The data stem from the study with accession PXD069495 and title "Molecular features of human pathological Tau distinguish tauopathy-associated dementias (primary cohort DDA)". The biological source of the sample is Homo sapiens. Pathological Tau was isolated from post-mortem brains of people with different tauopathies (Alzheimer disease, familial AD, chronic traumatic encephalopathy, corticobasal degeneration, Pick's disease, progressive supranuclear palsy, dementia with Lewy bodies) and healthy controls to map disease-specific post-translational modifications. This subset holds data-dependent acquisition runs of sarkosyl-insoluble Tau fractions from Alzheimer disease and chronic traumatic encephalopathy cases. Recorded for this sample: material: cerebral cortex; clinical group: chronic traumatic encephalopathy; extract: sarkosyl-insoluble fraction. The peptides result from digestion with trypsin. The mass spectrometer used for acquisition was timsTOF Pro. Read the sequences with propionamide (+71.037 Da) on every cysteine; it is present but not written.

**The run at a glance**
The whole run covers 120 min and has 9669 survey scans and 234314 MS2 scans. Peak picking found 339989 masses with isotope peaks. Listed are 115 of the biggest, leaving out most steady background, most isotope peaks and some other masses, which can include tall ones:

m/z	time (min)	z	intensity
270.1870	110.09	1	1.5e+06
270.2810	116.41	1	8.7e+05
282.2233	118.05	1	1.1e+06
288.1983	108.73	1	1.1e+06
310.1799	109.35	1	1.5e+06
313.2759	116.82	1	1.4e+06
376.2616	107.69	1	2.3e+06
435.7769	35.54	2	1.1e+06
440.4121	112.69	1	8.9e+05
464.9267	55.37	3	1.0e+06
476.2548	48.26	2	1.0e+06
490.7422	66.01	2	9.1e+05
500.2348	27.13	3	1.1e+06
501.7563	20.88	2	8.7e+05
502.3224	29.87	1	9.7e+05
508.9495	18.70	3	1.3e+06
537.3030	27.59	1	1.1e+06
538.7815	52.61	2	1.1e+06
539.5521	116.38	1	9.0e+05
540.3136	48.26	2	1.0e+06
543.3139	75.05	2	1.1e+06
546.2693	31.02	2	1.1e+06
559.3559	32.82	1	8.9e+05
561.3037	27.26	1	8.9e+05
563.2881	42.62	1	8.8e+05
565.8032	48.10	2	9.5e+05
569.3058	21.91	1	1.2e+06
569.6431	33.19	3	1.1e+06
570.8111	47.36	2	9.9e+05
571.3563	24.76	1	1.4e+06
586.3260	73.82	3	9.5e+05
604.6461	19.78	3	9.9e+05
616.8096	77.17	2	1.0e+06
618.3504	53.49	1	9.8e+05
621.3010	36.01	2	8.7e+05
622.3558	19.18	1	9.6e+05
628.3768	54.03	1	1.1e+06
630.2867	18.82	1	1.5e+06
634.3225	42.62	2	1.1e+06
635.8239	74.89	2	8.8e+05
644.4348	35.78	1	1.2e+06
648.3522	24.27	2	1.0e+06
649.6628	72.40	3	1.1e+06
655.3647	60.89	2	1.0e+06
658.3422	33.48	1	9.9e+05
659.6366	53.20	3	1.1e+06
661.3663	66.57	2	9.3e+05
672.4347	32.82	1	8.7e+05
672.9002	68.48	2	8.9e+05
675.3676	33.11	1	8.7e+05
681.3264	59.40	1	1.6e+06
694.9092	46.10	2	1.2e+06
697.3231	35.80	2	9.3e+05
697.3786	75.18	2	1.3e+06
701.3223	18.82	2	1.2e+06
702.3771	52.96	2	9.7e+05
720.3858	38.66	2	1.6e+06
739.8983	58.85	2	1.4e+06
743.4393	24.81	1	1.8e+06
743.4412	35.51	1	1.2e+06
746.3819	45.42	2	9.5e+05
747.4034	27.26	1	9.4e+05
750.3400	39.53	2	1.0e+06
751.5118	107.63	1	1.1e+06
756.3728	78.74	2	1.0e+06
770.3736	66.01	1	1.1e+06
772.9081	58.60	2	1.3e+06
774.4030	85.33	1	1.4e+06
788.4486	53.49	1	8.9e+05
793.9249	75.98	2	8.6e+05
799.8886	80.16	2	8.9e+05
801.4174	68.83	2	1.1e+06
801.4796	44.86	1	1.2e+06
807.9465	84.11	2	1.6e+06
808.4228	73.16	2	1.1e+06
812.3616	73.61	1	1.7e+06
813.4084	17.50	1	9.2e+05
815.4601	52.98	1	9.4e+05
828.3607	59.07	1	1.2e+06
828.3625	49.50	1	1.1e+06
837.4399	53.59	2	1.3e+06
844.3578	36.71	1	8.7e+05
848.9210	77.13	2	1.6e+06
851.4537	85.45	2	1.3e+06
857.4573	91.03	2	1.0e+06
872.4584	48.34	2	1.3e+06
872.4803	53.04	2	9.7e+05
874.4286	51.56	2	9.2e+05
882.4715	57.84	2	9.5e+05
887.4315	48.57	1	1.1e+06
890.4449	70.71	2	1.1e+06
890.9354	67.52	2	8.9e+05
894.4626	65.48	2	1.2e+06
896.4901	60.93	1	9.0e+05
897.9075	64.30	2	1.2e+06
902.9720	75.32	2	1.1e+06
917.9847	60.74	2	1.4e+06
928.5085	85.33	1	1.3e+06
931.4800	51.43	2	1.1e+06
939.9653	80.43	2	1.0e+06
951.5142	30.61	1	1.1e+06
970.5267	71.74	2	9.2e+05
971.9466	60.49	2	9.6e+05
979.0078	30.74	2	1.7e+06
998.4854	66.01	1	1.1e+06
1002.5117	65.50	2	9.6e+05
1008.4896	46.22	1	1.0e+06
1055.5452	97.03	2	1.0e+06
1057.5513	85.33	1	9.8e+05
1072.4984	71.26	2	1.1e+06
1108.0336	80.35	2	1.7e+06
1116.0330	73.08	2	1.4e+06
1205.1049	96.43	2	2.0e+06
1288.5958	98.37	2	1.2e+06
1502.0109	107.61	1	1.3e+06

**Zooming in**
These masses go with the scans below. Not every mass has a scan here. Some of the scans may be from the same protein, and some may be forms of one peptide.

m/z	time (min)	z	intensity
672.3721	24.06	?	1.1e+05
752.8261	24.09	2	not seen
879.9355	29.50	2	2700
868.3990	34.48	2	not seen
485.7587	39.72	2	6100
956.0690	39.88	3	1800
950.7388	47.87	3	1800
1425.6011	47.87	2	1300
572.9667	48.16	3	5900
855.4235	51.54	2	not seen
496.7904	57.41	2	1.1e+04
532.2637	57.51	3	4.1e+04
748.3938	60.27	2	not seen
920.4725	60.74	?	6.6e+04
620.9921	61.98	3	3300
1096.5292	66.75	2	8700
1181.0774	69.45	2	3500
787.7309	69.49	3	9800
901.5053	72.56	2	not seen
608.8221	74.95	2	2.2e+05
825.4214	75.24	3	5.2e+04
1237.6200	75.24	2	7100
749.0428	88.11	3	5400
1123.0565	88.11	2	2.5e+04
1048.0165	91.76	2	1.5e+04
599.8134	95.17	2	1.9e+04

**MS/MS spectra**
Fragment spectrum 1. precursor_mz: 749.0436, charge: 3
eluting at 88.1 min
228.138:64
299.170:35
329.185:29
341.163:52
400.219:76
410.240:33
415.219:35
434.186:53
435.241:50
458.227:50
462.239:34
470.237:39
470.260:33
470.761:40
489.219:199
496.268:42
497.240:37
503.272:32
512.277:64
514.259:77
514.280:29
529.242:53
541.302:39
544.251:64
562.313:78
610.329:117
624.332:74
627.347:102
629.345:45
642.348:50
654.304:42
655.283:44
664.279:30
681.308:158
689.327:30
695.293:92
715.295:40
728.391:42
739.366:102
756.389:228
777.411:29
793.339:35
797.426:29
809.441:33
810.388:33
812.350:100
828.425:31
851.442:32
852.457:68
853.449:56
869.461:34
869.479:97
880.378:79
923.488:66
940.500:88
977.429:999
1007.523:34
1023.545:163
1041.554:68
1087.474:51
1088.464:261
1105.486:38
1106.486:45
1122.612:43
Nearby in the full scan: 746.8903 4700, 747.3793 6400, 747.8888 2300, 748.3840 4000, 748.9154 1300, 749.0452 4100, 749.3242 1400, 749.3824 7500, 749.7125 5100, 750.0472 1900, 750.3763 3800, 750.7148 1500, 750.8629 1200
Ions assigned:
y8+ 977.43
y9-NH3+ 1088.46
b7+ 756.39
y8++ 489.22
b10-H2O+ 1023.55
internal PGQNFH 681.31
b7-NH3+ 739.37
b6+ 627.35
b8+ 869.48
y5+ 695.29
b9+ 940.50
y7+ 880.38
b5+ 514.26
b4+ 400.22
b8-NH3+ 852.46
b10+ 1041.55
b9-NH3+ 923.49
internal PGQNF 544.25
b2+ 228.14
y3+ 434.19
internal TNIE 458.23
y9+ iso1 1106.49
b11-H2O+ 1122.61
a7+ 728.39
y9+ 1105.49
b5-NH3+ 497.24
b3+ 299.17
internal ELAT 415.22
internal NIEL 470.26
Interpretation: LNATNIELATVQPGQNFHMF 99%
From: Proteasome subunit alpha type-5 (PSMA5, P28066)

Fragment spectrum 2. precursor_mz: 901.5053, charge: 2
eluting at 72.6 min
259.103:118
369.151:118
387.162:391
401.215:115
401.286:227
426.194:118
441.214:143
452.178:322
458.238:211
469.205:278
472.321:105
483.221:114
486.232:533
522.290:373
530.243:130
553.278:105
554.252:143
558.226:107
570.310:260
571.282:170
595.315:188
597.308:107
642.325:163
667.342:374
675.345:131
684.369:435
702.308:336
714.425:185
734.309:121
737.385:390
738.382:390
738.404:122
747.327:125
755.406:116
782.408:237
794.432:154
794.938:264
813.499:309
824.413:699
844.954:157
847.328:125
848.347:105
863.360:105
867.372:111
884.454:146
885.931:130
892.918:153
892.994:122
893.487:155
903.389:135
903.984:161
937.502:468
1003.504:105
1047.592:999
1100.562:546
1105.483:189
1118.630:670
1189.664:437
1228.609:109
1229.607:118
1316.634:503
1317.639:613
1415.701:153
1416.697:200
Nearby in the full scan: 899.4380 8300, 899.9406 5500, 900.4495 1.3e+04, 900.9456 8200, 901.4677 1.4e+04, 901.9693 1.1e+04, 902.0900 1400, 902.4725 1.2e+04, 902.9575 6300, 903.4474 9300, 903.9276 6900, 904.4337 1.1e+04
Ions assigned:
y9+ 1047.59
y10+ 1118.63
y11+ 1189.66
b7+ 684.37
b8-NH3+ 738.38
b8-H2O+ 737.39
b7-NH3+ 667.34
y7+ 813.50
y15++ iso1 794.94
y3+ 401.29
b6-H2O+ 595.32
y6+ 714.43
y16++ 844.95
y15++ 794.43
b9-H2O+ 884.45
precursor-NH3++ 892.99
b8+ 755.41
y4+ 472.32
Interpretation: ITLGNNAAFSVNQAIIR 99%
From: Armadillo repeat-containing protein 10 (ARMC10, Q8N2F6)

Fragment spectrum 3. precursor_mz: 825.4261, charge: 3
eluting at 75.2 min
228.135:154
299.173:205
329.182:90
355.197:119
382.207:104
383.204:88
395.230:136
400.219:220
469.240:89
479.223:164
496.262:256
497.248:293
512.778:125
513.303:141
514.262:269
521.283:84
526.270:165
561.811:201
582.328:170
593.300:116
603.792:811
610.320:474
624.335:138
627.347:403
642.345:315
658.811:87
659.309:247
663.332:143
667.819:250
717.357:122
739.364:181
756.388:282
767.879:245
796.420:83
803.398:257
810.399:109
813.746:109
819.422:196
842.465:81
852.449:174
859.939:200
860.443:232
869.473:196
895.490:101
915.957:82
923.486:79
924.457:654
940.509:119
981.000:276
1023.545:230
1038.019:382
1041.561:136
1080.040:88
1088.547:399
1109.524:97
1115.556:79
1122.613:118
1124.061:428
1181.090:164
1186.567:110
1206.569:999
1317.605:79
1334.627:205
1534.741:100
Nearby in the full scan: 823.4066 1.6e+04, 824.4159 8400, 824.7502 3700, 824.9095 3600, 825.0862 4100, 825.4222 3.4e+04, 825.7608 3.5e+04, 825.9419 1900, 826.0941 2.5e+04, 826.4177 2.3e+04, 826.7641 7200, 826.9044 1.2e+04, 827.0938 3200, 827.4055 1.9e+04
Compared with scan 1, the neutral mass is about 229.15 Da heavier. The peaks in common include scan 1's b3+, b4+, b5+, b6+, b7+, b8+, b9+ and b10+. Shifted by that mass, divided by the ion's charge: that scan's y3+ to 663.33 (y5+ here), y7+ to 1109.52 (y9+ here), y8+ to 1206.57 (y10+ here), y8++ to 603.79 (y10++ here), y9+ to 1334.63 (y11+ here).
Ions assigned:
y10+ 1206.57
y10++ 603.79
b6-NH3+ 610.32
y20++ 1124.06
b6+ 627.35
y19++ 1088.55
y18++ 1038.02
b7+ 756.39
y17++ 981.00
b5+ 514.26
y14++ 803.40
y11++ 667.82
y11-NH3++ 659.31
y13++ 767.88
y15++ iso1 860.44
b10-H2O+ 1023.55
b4+ 400.22
y11+ 1334.63
b3+ 299.17
y15++ 859.94
precursor-H2O+++ 819.42
b8+ 869.47
b7-NH3+ 739.36
b8-NH3+ 852.45
y4+ 526.27
y21++ 1181.09
b2+ 228.14
y5+ 663.33
y3+ 395.23
b10+ 1041.56
y12++ 717.36
b9+ 940.51
b11-H2O+ 1122.61
y6+ 810.40
b4-H2O+ 382.21
y13+ 1534.74
y9+ 1109.52
internal TNI 329.18
y19-NH3++ 1080.04
y11-H2O++ 658.81
y16-NH3++ 915.96
y20-NH3++ 1115.56
b9-NH3+ 923.49
y11-NH3+ 1317.61
Interpretation: LNATNIELATVQPGQNFHMFTK 99%
From: Proteasome subunit alpha type-5 (PSMA5, P28066)

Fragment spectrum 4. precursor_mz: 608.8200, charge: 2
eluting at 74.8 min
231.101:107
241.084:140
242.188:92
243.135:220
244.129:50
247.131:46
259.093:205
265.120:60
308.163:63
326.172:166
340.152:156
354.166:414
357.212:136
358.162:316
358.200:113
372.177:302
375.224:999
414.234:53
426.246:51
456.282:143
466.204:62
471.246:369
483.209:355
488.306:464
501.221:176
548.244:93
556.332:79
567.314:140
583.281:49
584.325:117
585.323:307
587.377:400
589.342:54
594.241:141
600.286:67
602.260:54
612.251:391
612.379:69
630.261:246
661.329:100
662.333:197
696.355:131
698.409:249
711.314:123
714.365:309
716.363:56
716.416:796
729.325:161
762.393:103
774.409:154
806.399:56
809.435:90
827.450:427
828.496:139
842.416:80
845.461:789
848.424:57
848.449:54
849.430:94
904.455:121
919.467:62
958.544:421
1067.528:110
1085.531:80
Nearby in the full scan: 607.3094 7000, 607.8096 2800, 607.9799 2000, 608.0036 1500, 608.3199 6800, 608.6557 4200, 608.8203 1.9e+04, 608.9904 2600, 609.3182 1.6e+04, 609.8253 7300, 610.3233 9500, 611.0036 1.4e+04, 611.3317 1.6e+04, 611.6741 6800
Ions assigned:
y3+ 375.22
y6+ 716.42
y7+ 845.46
y4+ 488.31
y7-H2O+ 827.45
y8+ 958.54
b3-H2O+ 354.17
y5+ 587.38
b5-H2O+ 612.25
internal LEEV 471.25
b4-H2O+ 483.21
internal EEV 358.16
b3+ 372.18
y6-H2O+ 698.41
b5+ 630.26
internal EL 243.14
b2+ 259.09
b4+ 501.22
b6+ 729.33
internal EEV-H2O 340.15
internal VIKD 456.28
b2-H2O+ 241.08
y3-H2O+ 357.21
b6-H2O+ 711.31
y3-NH3+ 358.20
b9-H2O+ 1067.53
a2+ 231.10
internal IK 242.19
b7+ 842.42
b9+ 1085.53
y7-H2O++ 414.23
internal KD 244.13
y2+ 247.13
Interpretation: EELEEVIKDI 99%
From: Proteasome subunit alpha type-5 (PSMA5, P28066)

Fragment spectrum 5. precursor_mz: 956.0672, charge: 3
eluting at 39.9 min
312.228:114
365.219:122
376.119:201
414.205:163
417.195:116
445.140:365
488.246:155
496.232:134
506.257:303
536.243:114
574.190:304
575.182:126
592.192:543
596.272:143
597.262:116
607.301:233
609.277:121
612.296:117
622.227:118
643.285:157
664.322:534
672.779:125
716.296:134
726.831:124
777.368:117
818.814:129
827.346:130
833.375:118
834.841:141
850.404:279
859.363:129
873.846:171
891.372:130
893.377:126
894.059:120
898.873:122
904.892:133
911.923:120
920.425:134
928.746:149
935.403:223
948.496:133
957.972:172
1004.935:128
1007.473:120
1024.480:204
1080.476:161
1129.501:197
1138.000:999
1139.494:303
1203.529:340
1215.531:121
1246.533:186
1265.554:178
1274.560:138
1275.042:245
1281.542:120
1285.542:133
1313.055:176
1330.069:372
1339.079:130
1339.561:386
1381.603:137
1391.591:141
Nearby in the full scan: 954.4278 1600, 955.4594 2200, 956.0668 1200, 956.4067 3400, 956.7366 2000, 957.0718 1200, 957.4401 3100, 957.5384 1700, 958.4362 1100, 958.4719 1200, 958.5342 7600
Ions assigned:
y22++ 1138.00
b5+ 592.19
y7+ 664.32
y13-NH3+ 1339.56
y26-H2O++ 1330.07
b4-H2O+ 445.14
b5-H2O+ 574.19
y5+ 506.26
y8+ 850.40
y6+ 607.30
y10+ 1024.48
b3+ 376.12
y22-NH3++ 1129.50
y25-H2O++ 1265.55
y21-H2O++ 1080.48
y12++ 643.29
y5-H2O+ 488.25
b16++ 834.84
y25++ 1274.56
y9-NH3+ 920.43
y12+ 1285.54
y16-H2O++ 827.35
y17-H2O++ 891.37
y26++ 1339.08
b8+ 859.36
y8-NH3+ 833.38
y8-NH3++ 417.20
Interpretation: (+42.01)-M(+15.99)EGSEPVAAHQGEEASCSSWGTGSTNK 90%
From: Ubiquitin-like modifier-activating enzyme 6 (UBA6, A0AVT1)

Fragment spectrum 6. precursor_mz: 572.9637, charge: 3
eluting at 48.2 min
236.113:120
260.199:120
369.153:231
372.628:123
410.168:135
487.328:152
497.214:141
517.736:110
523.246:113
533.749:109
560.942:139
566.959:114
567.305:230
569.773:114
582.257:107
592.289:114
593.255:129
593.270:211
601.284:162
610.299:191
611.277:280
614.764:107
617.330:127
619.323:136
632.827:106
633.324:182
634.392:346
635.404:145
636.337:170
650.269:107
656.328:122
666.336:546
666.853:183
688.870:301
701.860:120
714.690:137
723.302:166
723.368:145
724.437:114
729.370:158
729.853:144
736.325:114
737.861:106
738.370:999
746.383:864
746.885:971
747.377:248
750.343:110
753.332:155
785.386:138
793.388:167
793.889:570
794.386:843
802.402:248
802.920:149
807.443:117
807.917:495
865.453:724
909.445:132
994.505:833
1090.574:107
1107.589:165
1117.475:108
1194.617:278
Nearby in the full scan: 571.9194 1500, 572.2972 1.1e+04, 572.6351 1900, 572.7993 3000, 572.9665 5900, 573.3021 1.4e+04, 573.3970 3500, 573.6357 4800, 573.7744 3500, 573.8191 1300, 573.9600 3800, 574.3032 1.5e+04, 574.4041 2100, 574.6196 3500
Ions assigned:
y13++ 738.37
y14-NH3++ iso1 794.39
y8+ 994.51
y7+ 865.45
y14-NH3++ 793.89
y11++ 666.34
y5+ 634.39
y10+ 1194.62
y14++ 802.40
internal SGHS 369.15
b6-NH3+ 593.27
b6+ 610.30
y14-H2O++ 793.39
y9+ 1107.59
y13-H2O++ 729.37
y4+ 487.33
b7+ 723.37
y13-NH3++ 729.85
b9+ 909.45
y2+ 260.20
precursor-H2O+++ 566.96
b6-H2O+ 592.29
y9-NH3+ 1090.57
Interpretation: IQSGHSLEGCFQVIK 99%
From: Ubiquitin-like modifier-activating enzyme 6 (UBA6, A0AVT1)

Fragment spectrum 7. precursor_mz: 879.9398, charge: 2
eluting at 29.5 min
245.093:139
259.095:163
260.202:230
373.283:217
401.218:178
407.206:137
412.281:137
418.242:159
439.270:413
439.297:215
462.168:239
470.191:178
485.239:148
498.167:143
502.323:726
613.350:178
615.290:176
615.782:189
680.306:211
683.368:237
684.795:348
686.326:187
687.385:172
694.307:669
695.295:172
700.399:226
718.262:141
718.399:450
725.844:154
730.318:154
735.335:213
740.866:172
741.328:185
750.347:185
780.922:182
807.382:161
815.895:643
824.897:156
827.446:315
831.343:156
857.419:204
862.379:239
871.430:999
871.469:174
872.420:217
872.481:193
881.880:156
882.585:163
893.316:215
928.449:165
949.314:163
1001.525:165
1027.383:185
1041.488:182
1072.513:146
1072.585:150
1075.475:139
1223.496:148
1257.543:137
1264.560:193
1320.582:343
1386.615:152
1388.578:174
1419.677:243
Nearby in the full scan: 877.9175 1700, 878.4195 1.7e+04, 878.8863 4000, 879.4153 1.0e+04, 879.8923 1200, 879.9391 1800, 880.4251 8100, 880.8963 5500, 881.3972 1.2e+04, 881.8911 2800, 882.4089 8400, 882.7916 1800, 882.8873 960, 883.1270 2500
Ions assigned:
precursor-NH3++ 871.43
y4+ 502.32
y14++ 815.90
y6+ 718.40
b4+ 439.27
b12-H2O++ 684.80
y12+ 1419.68
y6-H2O+ 700.40
y3+ 373.28
b13-H2O++ 741.33
b13++ 750.35
b9+ 1041.49
y5-H2O+ 613.35
y14-NH3++ 807.38
b12+ 1386.62
y9-NH3+ 1072.51
b11+ 1257.54
Interpretation: KPNVGCQQDSEELLK 99%
From: Ubiquitin-like modifier-activating enzyme 6 (UBA6, A0AVT1)

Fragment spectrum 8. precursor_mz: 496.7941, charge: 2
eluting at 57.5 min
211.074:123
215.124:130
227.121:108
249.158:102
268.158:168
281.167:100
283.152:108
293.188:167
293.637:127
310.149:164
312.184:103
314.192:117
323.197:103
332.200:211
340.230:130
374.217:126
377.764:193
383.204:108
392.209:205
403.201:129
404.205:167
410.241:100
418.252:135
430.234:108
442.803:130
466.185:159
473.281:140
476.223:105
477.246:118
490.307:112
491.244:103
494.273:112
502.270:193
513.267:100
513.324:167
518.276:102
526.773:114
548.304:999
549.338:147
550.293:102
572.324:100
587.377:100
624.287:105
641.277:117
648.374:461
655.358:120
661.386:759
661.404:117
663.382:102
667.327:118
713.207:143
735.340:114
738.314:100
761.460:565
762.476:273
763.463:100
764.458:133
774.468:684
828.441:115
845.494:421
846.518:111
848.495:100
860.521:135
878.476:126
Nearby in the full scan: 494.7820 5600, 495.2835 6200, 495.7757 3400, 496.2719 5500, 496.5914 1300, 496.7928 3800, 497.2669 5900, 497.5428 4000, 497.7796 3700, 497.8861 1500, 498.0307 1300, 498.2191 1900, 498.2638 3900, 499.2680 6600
Ions assigned:
y6+ 548.30
y7+ 661.39
y8+ 774.47
y9+ 845.49
b3+ 332.20
y4+ 392.21
y5-H2O+ 473.28
b3-H2O+ 314.19
Interpretation: FALLGVGTSK 99%
From: Ubiquitin-like modifier-activating enzyme 6 (UBA6, A0AVT1)

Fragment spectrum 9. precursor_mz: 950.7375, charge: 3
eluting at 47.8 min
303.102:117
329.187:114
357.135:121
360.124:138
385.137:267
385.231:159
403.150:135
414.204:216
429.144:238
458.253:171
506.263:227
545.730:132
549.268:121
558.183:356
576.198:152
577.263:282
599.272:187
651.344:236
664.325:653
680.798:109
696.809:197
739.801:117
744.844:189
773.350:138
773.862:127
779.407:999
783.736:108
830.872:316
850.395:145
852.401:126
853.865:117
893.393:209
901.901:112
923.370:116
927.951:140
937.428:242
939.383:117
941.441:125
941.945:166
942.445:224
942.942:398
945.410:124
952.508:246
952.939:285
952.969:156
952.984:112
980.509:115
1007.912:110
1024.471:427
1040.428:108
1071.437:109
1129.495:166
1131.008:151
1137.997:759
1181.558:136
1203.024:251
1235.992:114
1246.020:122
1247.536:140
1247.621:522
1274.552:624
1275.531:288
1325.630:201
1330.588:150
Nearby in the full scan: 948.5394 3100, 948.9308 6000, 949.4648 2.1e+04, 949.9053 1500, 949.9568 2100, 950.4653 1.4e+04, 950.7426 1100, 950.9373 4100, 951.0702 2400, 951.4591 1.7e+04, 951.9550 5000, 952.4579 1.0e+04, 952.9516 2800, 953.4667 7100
Relative to scan 5, the neutral mass is about 15.99 Da lighter. The peaks in common include that scan's y5+, y7+, y8+, y10+, y22++ and y25++. Shifted by that mass: that scan's b3+ to 360.12, b5+ to 576.20.
Ions assigned:
y22++ 1138.00
y7+ 664.33
y25++ 1274.55
y10+ 1024.47
b5-H2O+ 558.18
y9+ 937.43
b4-H2O+ 429.14
y5+ 506.26
y22-NH3++ 1129.50
b5+ 576.20
y26-NH3++ 1330.59
y8+ 850.40
b3+ 360.12
y24++ 1246.02
b2+ 303.10
b24-H2O++ 1235.99
Interpretation: (+42.01)-MEGSEPVAAHQGEEASCSSWGTGSTNK 90%
From: Ubiquitin-like modifier-activating enzyme 6 (UBA6, A0AVT1)

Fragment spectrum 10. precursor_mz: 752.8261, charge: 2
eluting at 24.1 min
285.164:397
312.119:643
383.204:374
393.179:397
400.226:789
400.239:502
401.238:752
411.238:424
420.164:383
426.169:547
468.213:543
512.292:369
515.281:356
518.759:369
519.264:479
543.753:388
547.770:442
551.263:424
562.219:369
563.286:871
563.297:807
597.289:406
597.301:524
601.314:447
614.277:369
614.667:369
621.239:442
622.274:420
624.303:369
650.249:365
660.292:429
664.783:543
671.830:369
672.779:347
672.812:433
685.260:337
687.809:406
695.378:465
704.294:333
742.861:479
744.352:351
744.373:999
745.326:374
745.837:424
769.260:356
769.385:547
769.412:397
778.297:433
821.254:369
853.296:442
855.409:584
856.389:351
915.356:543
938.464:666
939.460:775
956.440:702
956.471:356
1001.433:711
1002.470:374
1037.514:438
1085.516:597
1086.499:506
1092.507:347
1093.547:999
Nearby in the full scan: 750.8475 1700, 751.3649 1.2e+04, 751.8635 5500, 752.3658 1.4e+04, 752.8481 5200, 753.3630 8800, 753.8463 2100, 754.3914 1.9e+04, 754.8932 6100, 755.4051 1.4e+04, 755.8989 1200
Ions assigned:
y4+ 563.30
y3+ 400.23
y7+ 956.44
y8+ 1085.52
y6+ 855.41
y10-H2O++ 664.78
b4+ 420.16
y3-NH3+ 383.20
b6+ 650.25
Interpretation: ASSCETYEYPQR 90%
From: GRB2-associated-binding protein 2 (GAB2, Q9UQC2)

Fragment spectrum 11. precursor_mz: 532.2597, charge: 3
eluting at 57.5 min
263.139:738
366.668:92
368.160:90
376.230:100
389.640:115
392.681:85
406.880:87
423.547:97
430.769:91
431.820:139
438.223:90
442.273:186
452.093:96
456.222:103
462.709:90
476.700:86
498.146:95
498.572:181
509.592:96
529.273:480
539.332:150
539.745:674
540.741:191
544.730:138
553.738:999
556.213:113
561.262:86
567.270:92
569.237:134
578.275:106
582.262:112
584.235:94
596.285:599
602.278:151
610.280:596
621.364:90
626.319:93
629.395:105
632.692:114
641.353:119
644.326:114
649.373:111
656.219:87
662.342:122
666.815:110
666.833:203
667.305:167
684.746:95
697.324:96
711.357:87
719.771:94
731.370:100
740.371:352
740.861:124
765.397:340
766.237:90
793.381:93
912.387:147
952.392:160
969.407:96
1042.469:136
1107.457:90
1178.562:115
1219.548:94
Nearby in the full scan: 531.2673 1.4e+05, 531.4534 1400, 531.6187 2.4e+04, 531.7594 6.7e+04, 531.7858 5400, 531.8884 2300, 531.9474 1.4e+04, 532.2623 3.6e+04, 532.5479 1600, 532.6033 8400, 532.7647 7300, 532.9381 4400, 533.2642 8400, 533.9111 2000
Ions assigned:
b11++ 553.74
y2+ 263.14
b12++ 610.28
b9+ 912.39
b11-H2O++ 544.73
b11-CH4SO+ 1042.47
b13++ 666.82
b10+ 969.41
b12+ 1219.55
Interpretation: GPSSEAM(+15.99)HVGHLIPF 25%
From: Tryptophan--tRNA ligase, cytoplasmic (WARS1, P23381), if the peptide is right

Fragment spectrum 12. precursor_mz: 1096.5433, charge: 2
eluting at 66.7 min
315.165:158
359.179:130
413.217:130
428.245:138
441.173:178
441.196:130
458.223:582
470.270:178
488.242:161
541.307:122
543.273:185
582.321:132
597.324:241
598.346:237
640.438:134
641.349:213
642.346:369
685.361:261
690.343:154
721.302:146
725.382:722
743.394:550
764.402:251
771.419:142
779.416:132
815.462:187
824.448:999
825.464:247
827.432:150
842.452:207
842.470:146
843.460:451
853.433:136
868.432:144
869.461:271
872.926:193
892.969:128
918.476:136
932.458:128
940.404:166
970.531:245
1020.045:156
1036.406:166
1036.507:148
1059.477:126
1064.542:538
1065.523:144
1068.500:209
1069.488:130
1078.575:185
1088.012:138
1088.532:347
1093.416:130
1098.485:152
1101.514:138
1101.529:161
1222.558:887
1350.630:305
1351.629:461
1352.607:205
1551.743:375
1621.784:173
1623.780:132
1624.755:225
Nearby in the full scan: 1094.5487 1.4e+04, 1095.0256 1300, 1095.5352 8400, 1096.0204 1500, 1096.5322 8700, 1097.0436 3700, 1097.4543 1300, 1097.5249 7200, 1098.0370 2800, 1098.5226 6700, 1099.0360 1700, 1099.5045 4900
Ions assigned:
b8-H2O+ 824.45
y10+ 1222.56
b7-H2O+ 725.38
b4+ 458.22
b7+ 743.39
precursor-CH4SO++ 1064.54
y11+ iso1 1351.63
b6+ 642.35
y11+ 1350.63
b9+ 970.53
y8+ 1068.50
y14+ 1621.78
b8+ 842.47
precursor-NH3++ 1088.01
b4-NH3+ 441.20
y16++ 932.46
Interpretation: TNIELATVQPGQNFHM(+15.99)FTK 70%; else TNIELATVQP(+15.99)GQNFHMFTK 15%
From: Proteasome subunit alpha type-5 (PSMA5, P28066)

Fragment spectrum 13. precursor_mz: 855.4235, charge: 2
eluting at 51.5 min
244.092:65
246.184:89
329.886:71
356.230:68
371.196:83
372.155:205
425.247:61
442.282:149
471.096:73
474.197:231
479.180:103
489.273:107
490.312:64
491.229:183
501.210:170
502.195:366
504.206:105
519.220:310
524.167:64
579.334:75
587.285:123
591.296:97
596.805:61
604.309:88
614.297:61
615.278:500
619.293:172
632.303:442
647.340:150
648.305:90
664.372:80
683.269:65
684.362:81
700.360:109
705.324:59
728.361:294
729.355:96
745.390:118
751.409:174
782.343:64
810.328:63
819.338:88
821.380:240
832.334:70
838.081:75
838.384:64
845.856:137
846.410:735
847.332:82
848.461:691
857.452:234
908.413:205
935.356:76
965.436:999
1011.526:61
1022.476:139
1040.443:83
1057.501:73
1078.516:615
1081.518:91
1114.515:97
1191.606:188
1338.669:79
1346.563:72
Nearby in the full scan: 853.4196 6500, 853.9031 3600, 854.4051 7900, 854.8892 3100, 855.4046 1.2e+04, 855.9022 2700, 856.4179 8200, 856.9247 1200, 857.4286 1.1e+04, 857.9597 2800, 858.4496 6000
Ions assigned:
y9+ 965.44
precursor-H2O++ 846.41
y10+ 1078.52
b5-NH3+ 615.28
b5+ 632.30
b4-NH3+ 502.20
b4+ 519.22
b6-NH3+ 728.36
y7+ 821.38
y8+ 908.41
b3+ 372.16
y11+ 1191.61
b4-H2O+ 501.21
y6+ 647.34
b6+ 745.39
y4+ 489.27
y2+ 246.18
a5+ 604.31
y12+ 1338.67
y3-H2O+ 356.23
internal EN 244.09
b5-H2O+ 614.30
Interpretation: QENFILGSCGTDQVK 99%
From: Protein rogdi homolog (ROGDI, Q9GZN7)

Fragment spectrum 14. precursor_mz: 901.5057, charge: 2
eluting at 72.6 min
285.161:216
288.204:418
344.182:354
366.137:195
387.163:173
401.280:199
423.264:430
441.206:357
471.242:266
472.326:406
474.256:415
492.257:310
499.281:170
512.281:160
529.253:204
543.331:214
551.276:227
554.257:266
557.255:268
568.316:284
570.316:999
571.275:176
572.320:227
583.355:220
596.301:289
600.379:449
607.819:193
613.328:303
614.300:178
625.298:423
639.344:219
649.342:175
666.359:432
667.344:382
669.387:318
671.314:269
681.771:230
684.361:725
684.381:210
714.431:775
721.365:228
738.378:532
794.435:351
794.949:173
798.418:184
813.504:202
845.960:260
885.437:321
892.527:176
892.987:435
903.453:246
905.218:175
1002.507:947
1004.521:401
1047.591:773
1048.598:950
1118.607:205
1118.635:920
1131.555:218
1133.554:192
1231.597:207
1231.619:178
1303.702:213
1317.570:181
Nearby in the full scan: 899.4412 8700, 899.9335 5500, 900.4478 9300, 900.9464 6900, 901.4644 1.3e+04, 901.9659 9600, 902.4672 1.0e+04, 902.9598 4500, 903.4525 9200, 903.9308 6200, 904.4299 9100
The same precursor as scan 2 and at about the same time. Shared peaks include scan 2's b7+, y3+, y4+, y6+, y7+, y9+, y10+ and y15++.
Ions assigned:
y9+ iso1 1048.60
y10+ 1118.64
y6+ 714.43
y9+ 1047.59
b7+ 684.36
b8-NH3+ 738.38
y5+ 600.38
precursor-NH3++ 892.99
b7-H2O+ 666.36
y2+ 288.20
y4+ 472.33
b7-NH3+ 667.34
y15++ 794.44
b9-NH3+ 885.44
b6+ 613.33
b6-NH3+ 596.30
y5-NH3+ 583.36
y12+ 1303.70
y7+ 813.50
y3+ 401.28
b5+ 499.28
Interpretation: ITLGNNAAFSVNQAIIR 99%
From: Armadillo repeat-containing protein 10 (ARMC10, Q8N2F6)

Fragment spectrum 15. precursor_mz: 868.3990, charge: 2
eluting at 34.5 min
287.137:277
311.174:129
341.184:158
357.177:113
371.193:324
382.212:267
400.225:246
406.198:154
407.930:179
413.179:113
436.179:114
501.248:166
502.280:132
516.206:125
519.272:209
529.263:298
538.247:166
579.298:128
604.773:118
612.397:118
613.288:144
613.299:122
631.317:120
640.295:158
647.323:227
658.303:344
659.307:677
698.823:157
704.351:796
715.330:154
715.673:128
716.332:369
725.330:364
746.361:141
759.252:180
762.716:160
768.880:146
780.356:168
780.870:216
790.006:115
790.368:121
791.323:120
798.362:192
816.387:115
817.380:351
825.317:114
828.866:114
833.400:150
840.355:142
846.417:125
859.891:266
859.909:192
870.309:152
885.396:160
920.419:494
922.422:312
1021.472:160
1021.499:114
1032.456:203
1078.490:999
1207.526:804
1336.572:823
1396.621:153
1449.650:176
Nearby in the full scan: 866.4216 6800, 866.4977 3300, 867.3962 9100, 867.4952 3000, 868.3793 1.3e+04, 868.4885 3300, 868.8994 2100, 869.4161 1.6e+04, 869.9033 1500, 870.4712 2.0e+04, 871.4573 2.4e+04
Ions assigned:
y10+ 1078.49
y12+ 1336.57
y11+ 1207.53
y6+ 704.35
y8+ 920.42
y13-H2O++ 716.33
y13++ 725.33
b7+ 658.30
internal GALE 371.19
b6+ 529.26
b4+ 287.14
b5-H2O+ 382.21
precursor-NH3++ 859.89
b5+ 400.23
y5+ 647.32
y4+ 519.27
b11+ 1032.46
b9-H2O+ 798.36
y13+ 1449.65
y15-H2O++ 780.36
b10-H2O+ 885.40
y9+ 1021.47
b7-H2O+ 640.30
b8+ 715.33
y7+ 833.40
b9+ 816.39
Interpretation: SAGALEEGTSEGQLCGR 99%
From: Armadillo repeat-containing protein 10 (ARMC10, Q8N2F6)

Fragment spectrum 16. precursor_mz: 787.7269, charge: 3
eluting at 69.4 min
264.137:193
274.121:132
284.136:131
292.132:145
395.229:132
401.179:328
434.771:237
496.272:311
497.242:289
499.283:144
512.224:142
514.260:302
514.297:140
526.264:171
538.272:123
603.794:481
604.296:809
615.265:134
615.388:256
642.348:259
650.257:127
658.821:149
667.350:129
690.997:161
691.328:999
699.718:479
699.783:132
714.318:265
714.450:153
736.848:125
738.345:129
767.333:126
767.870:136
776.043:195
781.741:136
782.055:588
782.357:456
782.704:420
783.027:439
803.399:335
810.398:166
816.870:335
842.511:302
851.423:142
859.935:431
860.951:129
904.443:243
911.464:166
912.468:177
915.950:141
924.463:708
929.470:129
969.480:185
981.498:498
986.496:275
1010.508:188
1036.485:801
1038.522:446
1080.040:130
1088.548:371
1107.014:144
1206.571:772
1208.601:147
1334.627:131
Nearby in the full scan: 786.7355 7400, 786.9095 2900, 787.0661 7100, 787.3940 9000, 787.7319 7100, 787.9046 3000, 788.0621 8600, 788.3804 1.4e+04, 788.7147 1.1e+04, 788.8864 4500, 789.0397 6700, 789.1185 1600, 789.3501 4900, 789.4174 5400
Against scan 3, the neutral mass is about 113.10 Da lighter. The peaks in common include that scan's y6+, y10+, y10++, y11+, y13++, y14++, y15++ and y19++. Shifted by that mass, divided by the ion's charge: scan 3's b6+ to 514.26 (b5+ here), y17++ to 924.46 (y16++ here).
Ions assigned:
y10+ 1206.57
y16++ 924.46
precursor-NH3+++ 782.06
y10++ 603.79
y15++ 859.94
y19++ 1088.55
y14++ 803.40
b4+ 401.18
b5+ 514.26
b5-NH3+ 497.24
b10-NH3+ 1010.51
b9-NH3+ iso1 912.47
y4+ 526.26
y6+ 810.40
b9-NH3+ 911.46
y11-H2O++ 658.82
y15-NH3++ 851.42
y16-NH3++ 915.95
y13++ 767.87
y3+ 395.23
y11+ 1334.63
y19-NH3++ 1080.04
Interpretation: NATNIELATVQPGQNFHMFTK 99%
From: Proteasome subunit alpha type-5 (PSMA5, P28066)

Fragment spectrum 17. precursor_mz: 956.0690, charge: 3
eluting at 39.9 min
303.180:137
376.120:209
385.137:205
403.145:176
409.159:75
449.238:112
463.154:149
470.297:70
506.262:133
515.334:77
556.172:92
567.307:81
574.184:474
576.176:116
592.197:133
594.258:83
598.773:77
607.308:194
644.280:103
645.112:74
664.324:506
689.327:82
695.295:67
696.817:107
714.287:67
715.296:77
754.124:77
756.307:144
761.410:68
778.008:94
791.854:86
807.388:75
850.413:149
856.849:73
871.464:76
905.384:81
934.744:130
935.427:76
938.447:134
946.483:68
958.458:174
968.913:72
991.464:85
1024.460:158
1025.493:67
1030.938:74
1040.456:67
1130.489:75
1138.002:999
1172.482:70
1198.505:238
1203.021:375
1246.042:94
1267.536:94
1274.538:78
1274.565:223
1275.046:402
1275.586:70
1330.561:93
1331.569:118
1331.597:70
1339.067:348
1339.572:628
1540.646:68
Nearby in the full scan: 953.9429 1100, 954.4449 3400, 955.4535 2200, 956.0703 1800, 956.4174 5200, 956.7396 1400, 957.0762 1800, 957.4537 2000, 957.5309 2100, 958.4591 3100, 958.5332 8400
Same precursor as scan 5 and at about the same time. Shared peaks include that scan's y5+, y6+, y7+, y8+, y10+, y22++, y25++ and y26++.
Ions assigned:
y22++ 1138.00
y13-NH3+ 1339.57
y7+ 664.32
b5-H2O+ 574.18
y26++ 1339.07
y11+ 1198.51
y25++ 1274.57
b3+ 376.12
y6+ 607.31
internal EGSE 403.15
y10+ 1024.46
y8+ 850.41
b4+ 463.15
y5+ 506.26
b5+ 592.20
precursor-CH4SO+++ 934.74
y4+ 449.24
y24++ 1246.04
y12-H2O+ 1267.54
y26-NH3++ 1330.56
y20-H2O++ 1030.94
y18++ 968.91
b22-NH3++ 1172.48
Interpretation: (+42.01)-M(+15.99)EGSEPVAAHQGEEASCSSWGTGSTNK 99%
From: Ubiquitin-like modifier-activating enzyme 6 (UBA6, A0AVT1)

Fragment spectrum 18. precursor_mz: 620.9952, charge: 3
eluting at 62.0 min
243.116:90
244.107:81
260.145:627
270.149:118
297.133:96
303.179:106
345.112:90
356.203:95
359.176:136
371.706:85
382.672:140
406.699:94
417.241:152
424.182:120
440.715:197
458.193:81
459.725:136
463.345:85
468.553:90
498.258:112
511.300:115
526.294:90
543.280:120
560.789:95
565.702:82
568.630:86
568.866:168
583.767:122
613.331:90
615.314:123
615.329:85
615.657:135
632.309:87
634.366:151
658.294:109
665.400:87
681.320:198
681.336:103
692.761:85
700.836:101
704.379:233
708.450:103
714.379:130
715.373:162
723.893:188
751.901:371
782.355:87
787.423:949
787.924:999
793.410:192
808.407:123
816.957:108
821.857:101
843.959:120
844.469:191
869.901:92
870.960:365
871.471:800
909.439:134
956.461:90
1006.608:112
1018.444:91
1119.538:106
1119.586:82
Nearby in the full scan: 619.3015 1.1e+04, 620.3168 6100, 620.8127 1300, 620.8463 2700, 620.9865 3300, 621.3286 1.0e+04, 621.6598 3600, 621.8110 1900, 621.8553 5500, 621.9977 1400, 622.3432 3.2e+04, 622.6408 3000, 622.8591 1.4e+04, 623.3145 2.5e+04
Ions assigned:
y15++ iso1 787.92
y15++ 787.42
a2+ 260.15
y14++ 751.90
b13-H2O++ 704.38
y7+ 681.32
b3+ 359.18
y9+ 909.44
precursor-NH3+++ 615.31
y16++ 843.96
b6++ 371.71
y11+ 1119.59
Interpretation: CLANLRPLLDSGTMGTK 90%
From: Ubiquitin-like modifier-activating enzyme 6 (UBA6, A0AVT1)

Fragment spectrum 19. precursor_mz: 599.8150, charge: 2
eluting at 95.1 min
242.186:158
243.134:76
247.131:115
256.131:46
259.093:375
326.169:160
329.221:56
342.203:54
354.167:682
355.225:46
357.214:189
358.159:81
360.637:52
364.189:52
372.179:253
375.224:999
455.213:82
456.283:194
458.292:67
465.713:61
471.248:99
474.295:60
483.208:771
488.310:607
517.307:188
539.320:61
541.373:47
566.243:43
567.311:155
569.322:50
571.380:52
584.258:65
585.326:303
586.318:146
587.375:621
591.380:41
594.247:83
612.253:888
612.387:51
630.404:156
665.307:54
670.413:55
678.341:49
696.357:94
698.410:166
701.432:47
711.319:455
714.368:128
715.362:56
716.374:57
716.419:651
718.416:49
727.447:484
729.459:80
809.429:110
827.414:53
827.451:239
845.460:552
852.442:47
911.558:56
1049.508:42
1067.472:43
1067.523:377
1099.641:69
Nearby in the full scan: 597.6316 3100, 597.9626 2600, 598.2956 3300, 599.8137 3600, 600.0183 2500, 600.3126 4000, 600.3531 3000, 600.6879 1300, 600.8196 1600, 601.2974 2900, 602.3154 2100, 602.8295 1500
Relative to scan 4, this peptide measures about 18.01 Da lighter. Shared peaks include scan 4's y2+, y3+, y4+, y5+, y6+ and y7+. Moved by the same mass: scan 4's b3+ to 354.17, b4+ to 483.21, b5+ to 612.25, b6+ to 711.32, b9+ to 1067.52.
Ions assigned:
y3+ 375.22
b5+ 612.25
b4+ 483.21
b3+ 354.17
y6+ 716.42
y5+ 587.38
y4+ 488.31
y7+ 845.46
b6+ 711.32
b9+ 1067.52
internal EE 259.09
internal ELE 372.18
y7-H2O+ 827.45
internal VIKD 456.28
y3-H2O+ 357.21
y6-H2O+ 698.41
a3+ 326.17
internal IK 242.19
y2+ 247.13
internal LEEV 471.25
b5-H2O+ 594.25
a4+ 455.21
internal EEV 358.16
internal EL 243.13
a5+ 584.26
internal EVI 342.20
b9-H2O+ 1049.51
Interpretation: (-18.01)-EELEEVIKDI 70%
From: Proteasome subunit alpha type-5 (PSMA5, P28066), if the peptide is right

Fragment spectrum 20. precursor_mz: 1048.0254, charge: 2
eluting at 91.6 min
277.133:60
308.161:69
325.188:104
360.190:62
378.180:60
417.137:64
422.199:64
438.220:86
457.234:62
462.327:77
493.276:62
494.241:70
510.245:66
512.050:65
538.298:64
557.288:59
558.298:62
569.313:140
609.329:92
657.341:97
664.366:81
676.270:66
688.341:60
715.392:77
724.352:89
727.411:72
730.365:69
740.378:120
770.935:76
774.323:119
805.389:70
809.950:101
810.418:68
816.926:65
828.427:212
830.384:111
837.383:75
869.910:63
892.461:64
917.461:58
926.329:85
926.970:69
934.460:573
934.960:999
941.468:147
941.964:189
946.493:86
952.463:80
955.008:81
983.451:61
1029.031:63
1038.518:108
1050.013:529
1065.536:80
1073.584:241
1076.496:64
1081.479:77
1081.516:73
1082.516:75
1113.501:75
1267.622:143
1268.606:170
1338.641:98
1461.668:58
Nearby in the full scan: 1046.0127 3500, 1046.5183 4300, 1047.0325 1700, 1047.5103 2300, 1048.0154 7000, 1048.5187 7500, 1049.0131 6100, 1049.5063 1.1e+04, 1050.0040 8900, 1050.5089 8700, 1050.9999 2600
Ions assigned:
y17++ iso1 934.96
y17++ 934.46
b8+ 828.43
y11+ 1267.62
b5+ 569.31
b7-NH3+ 740.38
b3+ 325.19
y12+ 1338.64
y5+ 609.33
y6+ 724.35
y8+ 952.46
y9+ iso1 1082.52
y9+ 1081.52
b3-NH3+ 308.16
b8-H2O+ 810.42
y4+ 538.30
Interpretation: NLPIMSTASVEIDDALYSR 99%
From: Ubiquitin-like modifier-activating enzyme 6 (UBA6, A0AVT1)

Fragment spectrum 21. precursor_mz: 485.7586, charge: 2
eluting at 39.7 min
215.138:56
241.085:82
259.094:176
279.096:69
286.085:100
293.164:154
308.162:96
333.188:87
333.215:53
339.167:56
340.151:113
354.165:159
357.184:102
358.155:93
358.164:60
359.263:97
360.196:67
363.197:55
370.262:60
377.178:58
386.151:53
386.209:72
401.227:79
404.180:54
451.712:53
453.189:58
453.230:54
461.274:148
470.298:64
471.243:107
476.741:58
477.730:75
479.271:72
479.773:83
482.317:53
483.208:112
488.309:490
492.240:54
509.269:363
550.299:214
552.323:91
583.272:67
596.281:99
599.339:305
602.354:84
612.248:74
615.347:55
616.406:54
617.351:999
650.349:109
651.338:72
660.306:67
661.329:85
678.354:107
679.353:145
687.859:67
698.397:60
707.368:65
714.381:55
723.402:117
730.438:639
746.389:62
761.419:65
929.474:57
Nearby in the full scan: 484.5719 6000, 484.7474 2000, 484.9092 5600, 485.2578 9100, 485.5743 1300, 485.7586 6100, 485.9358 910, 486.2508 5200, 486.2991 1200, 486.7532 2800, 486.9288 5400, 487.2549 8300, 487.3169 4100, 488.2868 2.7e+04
Ions assigned:
y5+ 617.35
y6+ 730.44
y4+ 488.31
y5-H2O+ 599.34
b3+ 354.17
internal EEV-H2O 340.15
b4+ 483.21
internal LEEV 471.24
y3+ 359.26
b2+ 241.09
b5+ 612.25
y4-H2O+ 470.30
internal EEV 358.16
Interpretation: (-18.01)-EELEEVIK 50%
From: Proteasome subunit alpha type-5 (PSMA5, P28066), if the peptide is right

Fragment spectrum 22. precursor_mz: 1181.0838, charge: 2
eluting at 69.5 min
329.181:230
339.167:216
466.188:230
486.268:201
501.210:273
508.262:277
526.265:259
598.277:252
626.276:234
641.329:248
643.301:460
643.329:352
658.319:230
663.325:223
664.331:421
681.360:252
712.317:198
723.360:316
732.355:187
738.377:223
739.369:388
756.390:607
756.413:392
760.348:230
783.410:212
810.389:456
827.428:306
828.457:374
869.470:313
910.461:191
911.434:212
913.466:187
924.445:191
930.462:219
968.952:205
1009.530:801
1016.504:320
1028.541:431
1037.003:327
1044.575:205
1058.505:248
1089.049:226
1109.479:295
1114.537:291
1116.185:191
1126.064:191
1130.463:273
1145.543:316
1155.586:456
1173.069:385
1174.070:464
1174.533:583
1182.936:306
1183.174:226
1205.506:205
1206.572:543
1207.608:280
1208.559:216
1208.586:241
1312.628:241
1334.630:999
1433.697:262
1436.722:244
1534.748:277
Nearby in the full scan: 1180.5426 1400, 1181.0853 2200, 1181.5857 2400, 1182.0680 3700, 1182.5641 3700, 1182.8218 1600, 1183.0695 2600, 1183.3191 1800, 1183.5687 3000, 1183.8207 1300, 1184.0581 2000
Same neutral mass as scan 16, in a different charge state and at about the same time. The peaks in common include scan 16's y4+, y6+, y10+ and y11+.
Ions assigned:
y11+ 1334.63
b10-H2O+ 1009.53
b7+ 756.39
y10+ 1206.57
b6+ 643.30
y6+ 810.39
b11+ 1155.59
b7-NH3+ 739.37
b8+ 827.43
y4-H2O+ 508.26
y13+ 1534.75
y12+ 1433.70
y4+ 526.27
b6-NH3+ 626.28
internal TNI 329.18
y5+ 663.33
b7-H2O+ 738.38
b9-NH3+ 911.43
b9-H2O+ 910.46
y7+ 924.45
Interpretation: NATNIELATVQPGQNFHMFTK 99%
From: Proteasome subunit alpha type-5 (PSMA5, P28066)

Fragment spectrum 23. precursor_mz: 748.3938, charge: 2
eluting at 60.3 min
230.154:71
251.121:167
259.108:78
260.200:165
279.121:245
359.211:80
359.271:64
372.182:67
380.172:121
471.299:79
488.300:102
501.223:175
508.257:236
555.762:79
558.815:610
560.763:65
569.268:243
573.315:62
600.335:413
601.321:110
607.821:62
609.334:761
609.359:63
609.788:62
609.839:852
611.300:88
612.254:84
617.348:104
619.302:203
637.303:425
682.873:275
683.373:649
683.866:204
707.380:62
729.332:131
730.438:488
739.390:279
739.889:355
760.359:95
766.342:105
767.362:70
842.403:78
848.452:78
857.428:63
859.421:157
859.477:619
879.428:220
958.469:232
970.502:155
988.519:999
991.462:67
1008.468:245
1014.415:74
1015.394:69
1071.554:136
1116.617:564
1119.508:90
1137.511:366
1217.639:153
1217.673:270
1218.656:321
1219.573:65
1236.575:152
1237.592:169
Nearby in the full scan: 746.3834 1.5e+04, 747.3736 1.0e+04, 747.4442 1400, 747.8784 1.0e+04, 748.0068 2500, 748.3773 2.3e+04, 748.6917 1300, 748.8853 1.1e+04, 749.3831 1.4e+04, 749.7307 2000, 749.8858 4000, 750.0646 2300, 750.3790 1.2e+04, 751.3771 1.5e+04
Ions assigned:
y8+ 988.52
y10++ iso1 609.84
y10++ 609.33
y7+ 859.48
y9++ 558.82
y9+ 1116.62
y6+ 730.44
b5+ 637.30
y5-NH3+ 600.34
b9+ 1137.51
precursor-NH3++ 739.89
precursor-H2O++ 739.39
y11++ 682.87
y10+ 1217.67
b8+ 1008.47
b2+ 279.12
b9++ 569.27
b4+ 508.26
b7+ 879.43
b5-H2O+ 619.30
internal EELE 501.22
a2+ 251.12
y2+ 260.20
y8-H2O+ 970.50
b10+ 1236.58
b6+ 766.34
y5+ 617.35
y4+ 488.30
b9-H2O+ 1119.51
b8-NH3+ 991.46
b10-NH3+ 1219.57
y3+ 359.27
b10-H2O++ 609.79
Interpretation: MFTKEELEEVIK 99%
From: Proteasome subunit alpha type-5 (PSMA5, P28066)

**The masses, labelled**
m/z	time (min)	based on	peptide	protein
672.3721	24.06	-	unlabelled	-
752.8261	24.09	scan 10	ASSCETYEYPQR	GAB2
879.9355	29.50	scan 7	KPNVGCQQDSEELLK	UBA6
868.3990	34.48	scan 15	SAGALEEGTSEGQLCGR	ARMC10
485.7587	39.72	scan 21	(-18.01)-EELEEVIK (uncertain)	PSMA5, if the peptide is right
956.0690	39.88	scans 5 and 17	(+42.01)-M(+15.99)EGSEPVAAHQGEEASCSSWGTGSTNK	UBA6
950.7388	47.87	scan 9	(+42.01)-MEGSEPVAAHQGEEASCSSWGTGSTNK	UBA6
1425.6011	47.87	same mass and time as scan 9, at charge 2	(+42.01)-MEGSEPVAAHQGEEASCSSWGTGSTNK	UBA6
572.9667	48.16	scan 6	IQSGHSLEGCFQVIK	UBA6
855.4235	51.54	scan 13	QENFILGSCGTDQVK	ROGDI
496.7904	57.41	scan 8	FALLGVGTSK	UBA6
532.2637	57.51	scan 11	GPSSEAM(+15.99)HVGHLIPF (only a guess)	WARS1, if the peptide is right
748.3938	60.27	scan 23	MFTKEELEEVIK	PSMA5
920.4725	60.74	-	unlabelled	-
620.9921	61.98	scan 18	CLANLRPLLDSGTMGTK	UBA6
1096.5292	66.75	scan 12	TNIELATVQPGQNFHM(+15.99)FTK (site uncertain)	PSMA5
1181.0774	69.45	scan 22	NATNIELATVQPGQNFHMFTK	PSMA5
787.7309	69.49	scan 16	NATNIELATVQPGQNFHMFTK	PSMA5
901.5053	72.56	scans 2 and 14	ITLGNNAAFSVNQAIIR	ARMC10
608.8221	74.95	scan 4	EELEEVIKDI	PSMA5
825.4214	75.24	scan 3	LNATNIELATVQPGQNFHMFTK	PSMA5
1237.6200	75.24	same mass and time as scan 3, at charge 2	LNATNIELATVQPGQNFHMFTK	PSMA5
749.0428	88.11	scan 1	LNATNIELATVQPGQNFHMF	PSMA5
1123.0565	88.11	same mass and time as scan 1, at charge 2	LNATNIELATVQPGQNFHMF	PSMA5
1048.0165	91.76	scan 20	NLPIMSTASVEIDDALYSR	UBA6
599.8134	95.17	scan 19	(-18.01)-EELEEVIKDI (uncertain)	PSMA5, if the peptide is right

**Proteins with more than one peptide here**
- Scans 1, 3, 4, 12, 16, 22 and 23: 6 peptides of Proteasome subunit alpha type-5 (PSMA5, P28066). These scans cover residues 210-241 of its 241 residues. Scans 19 and 21 may belong here too.
- Scans 2, 14 and 15: 2 peptides of Armadillo repeat-containing protein 10 (ARMC10, Q8N2F6). These scans cover residues 45-61 and 119-135 of its 343 residues.
- Scans 5, 6, 7, 8, 9, 17, 18 and 20: 6 peptides of Ubiquitin-like modifier-activating enzyme 6 (UBA6, A0AVT1). These scans cover residues 1-46, 342-356, 479-488, 581-597 and 673-687 of its 1052 residues.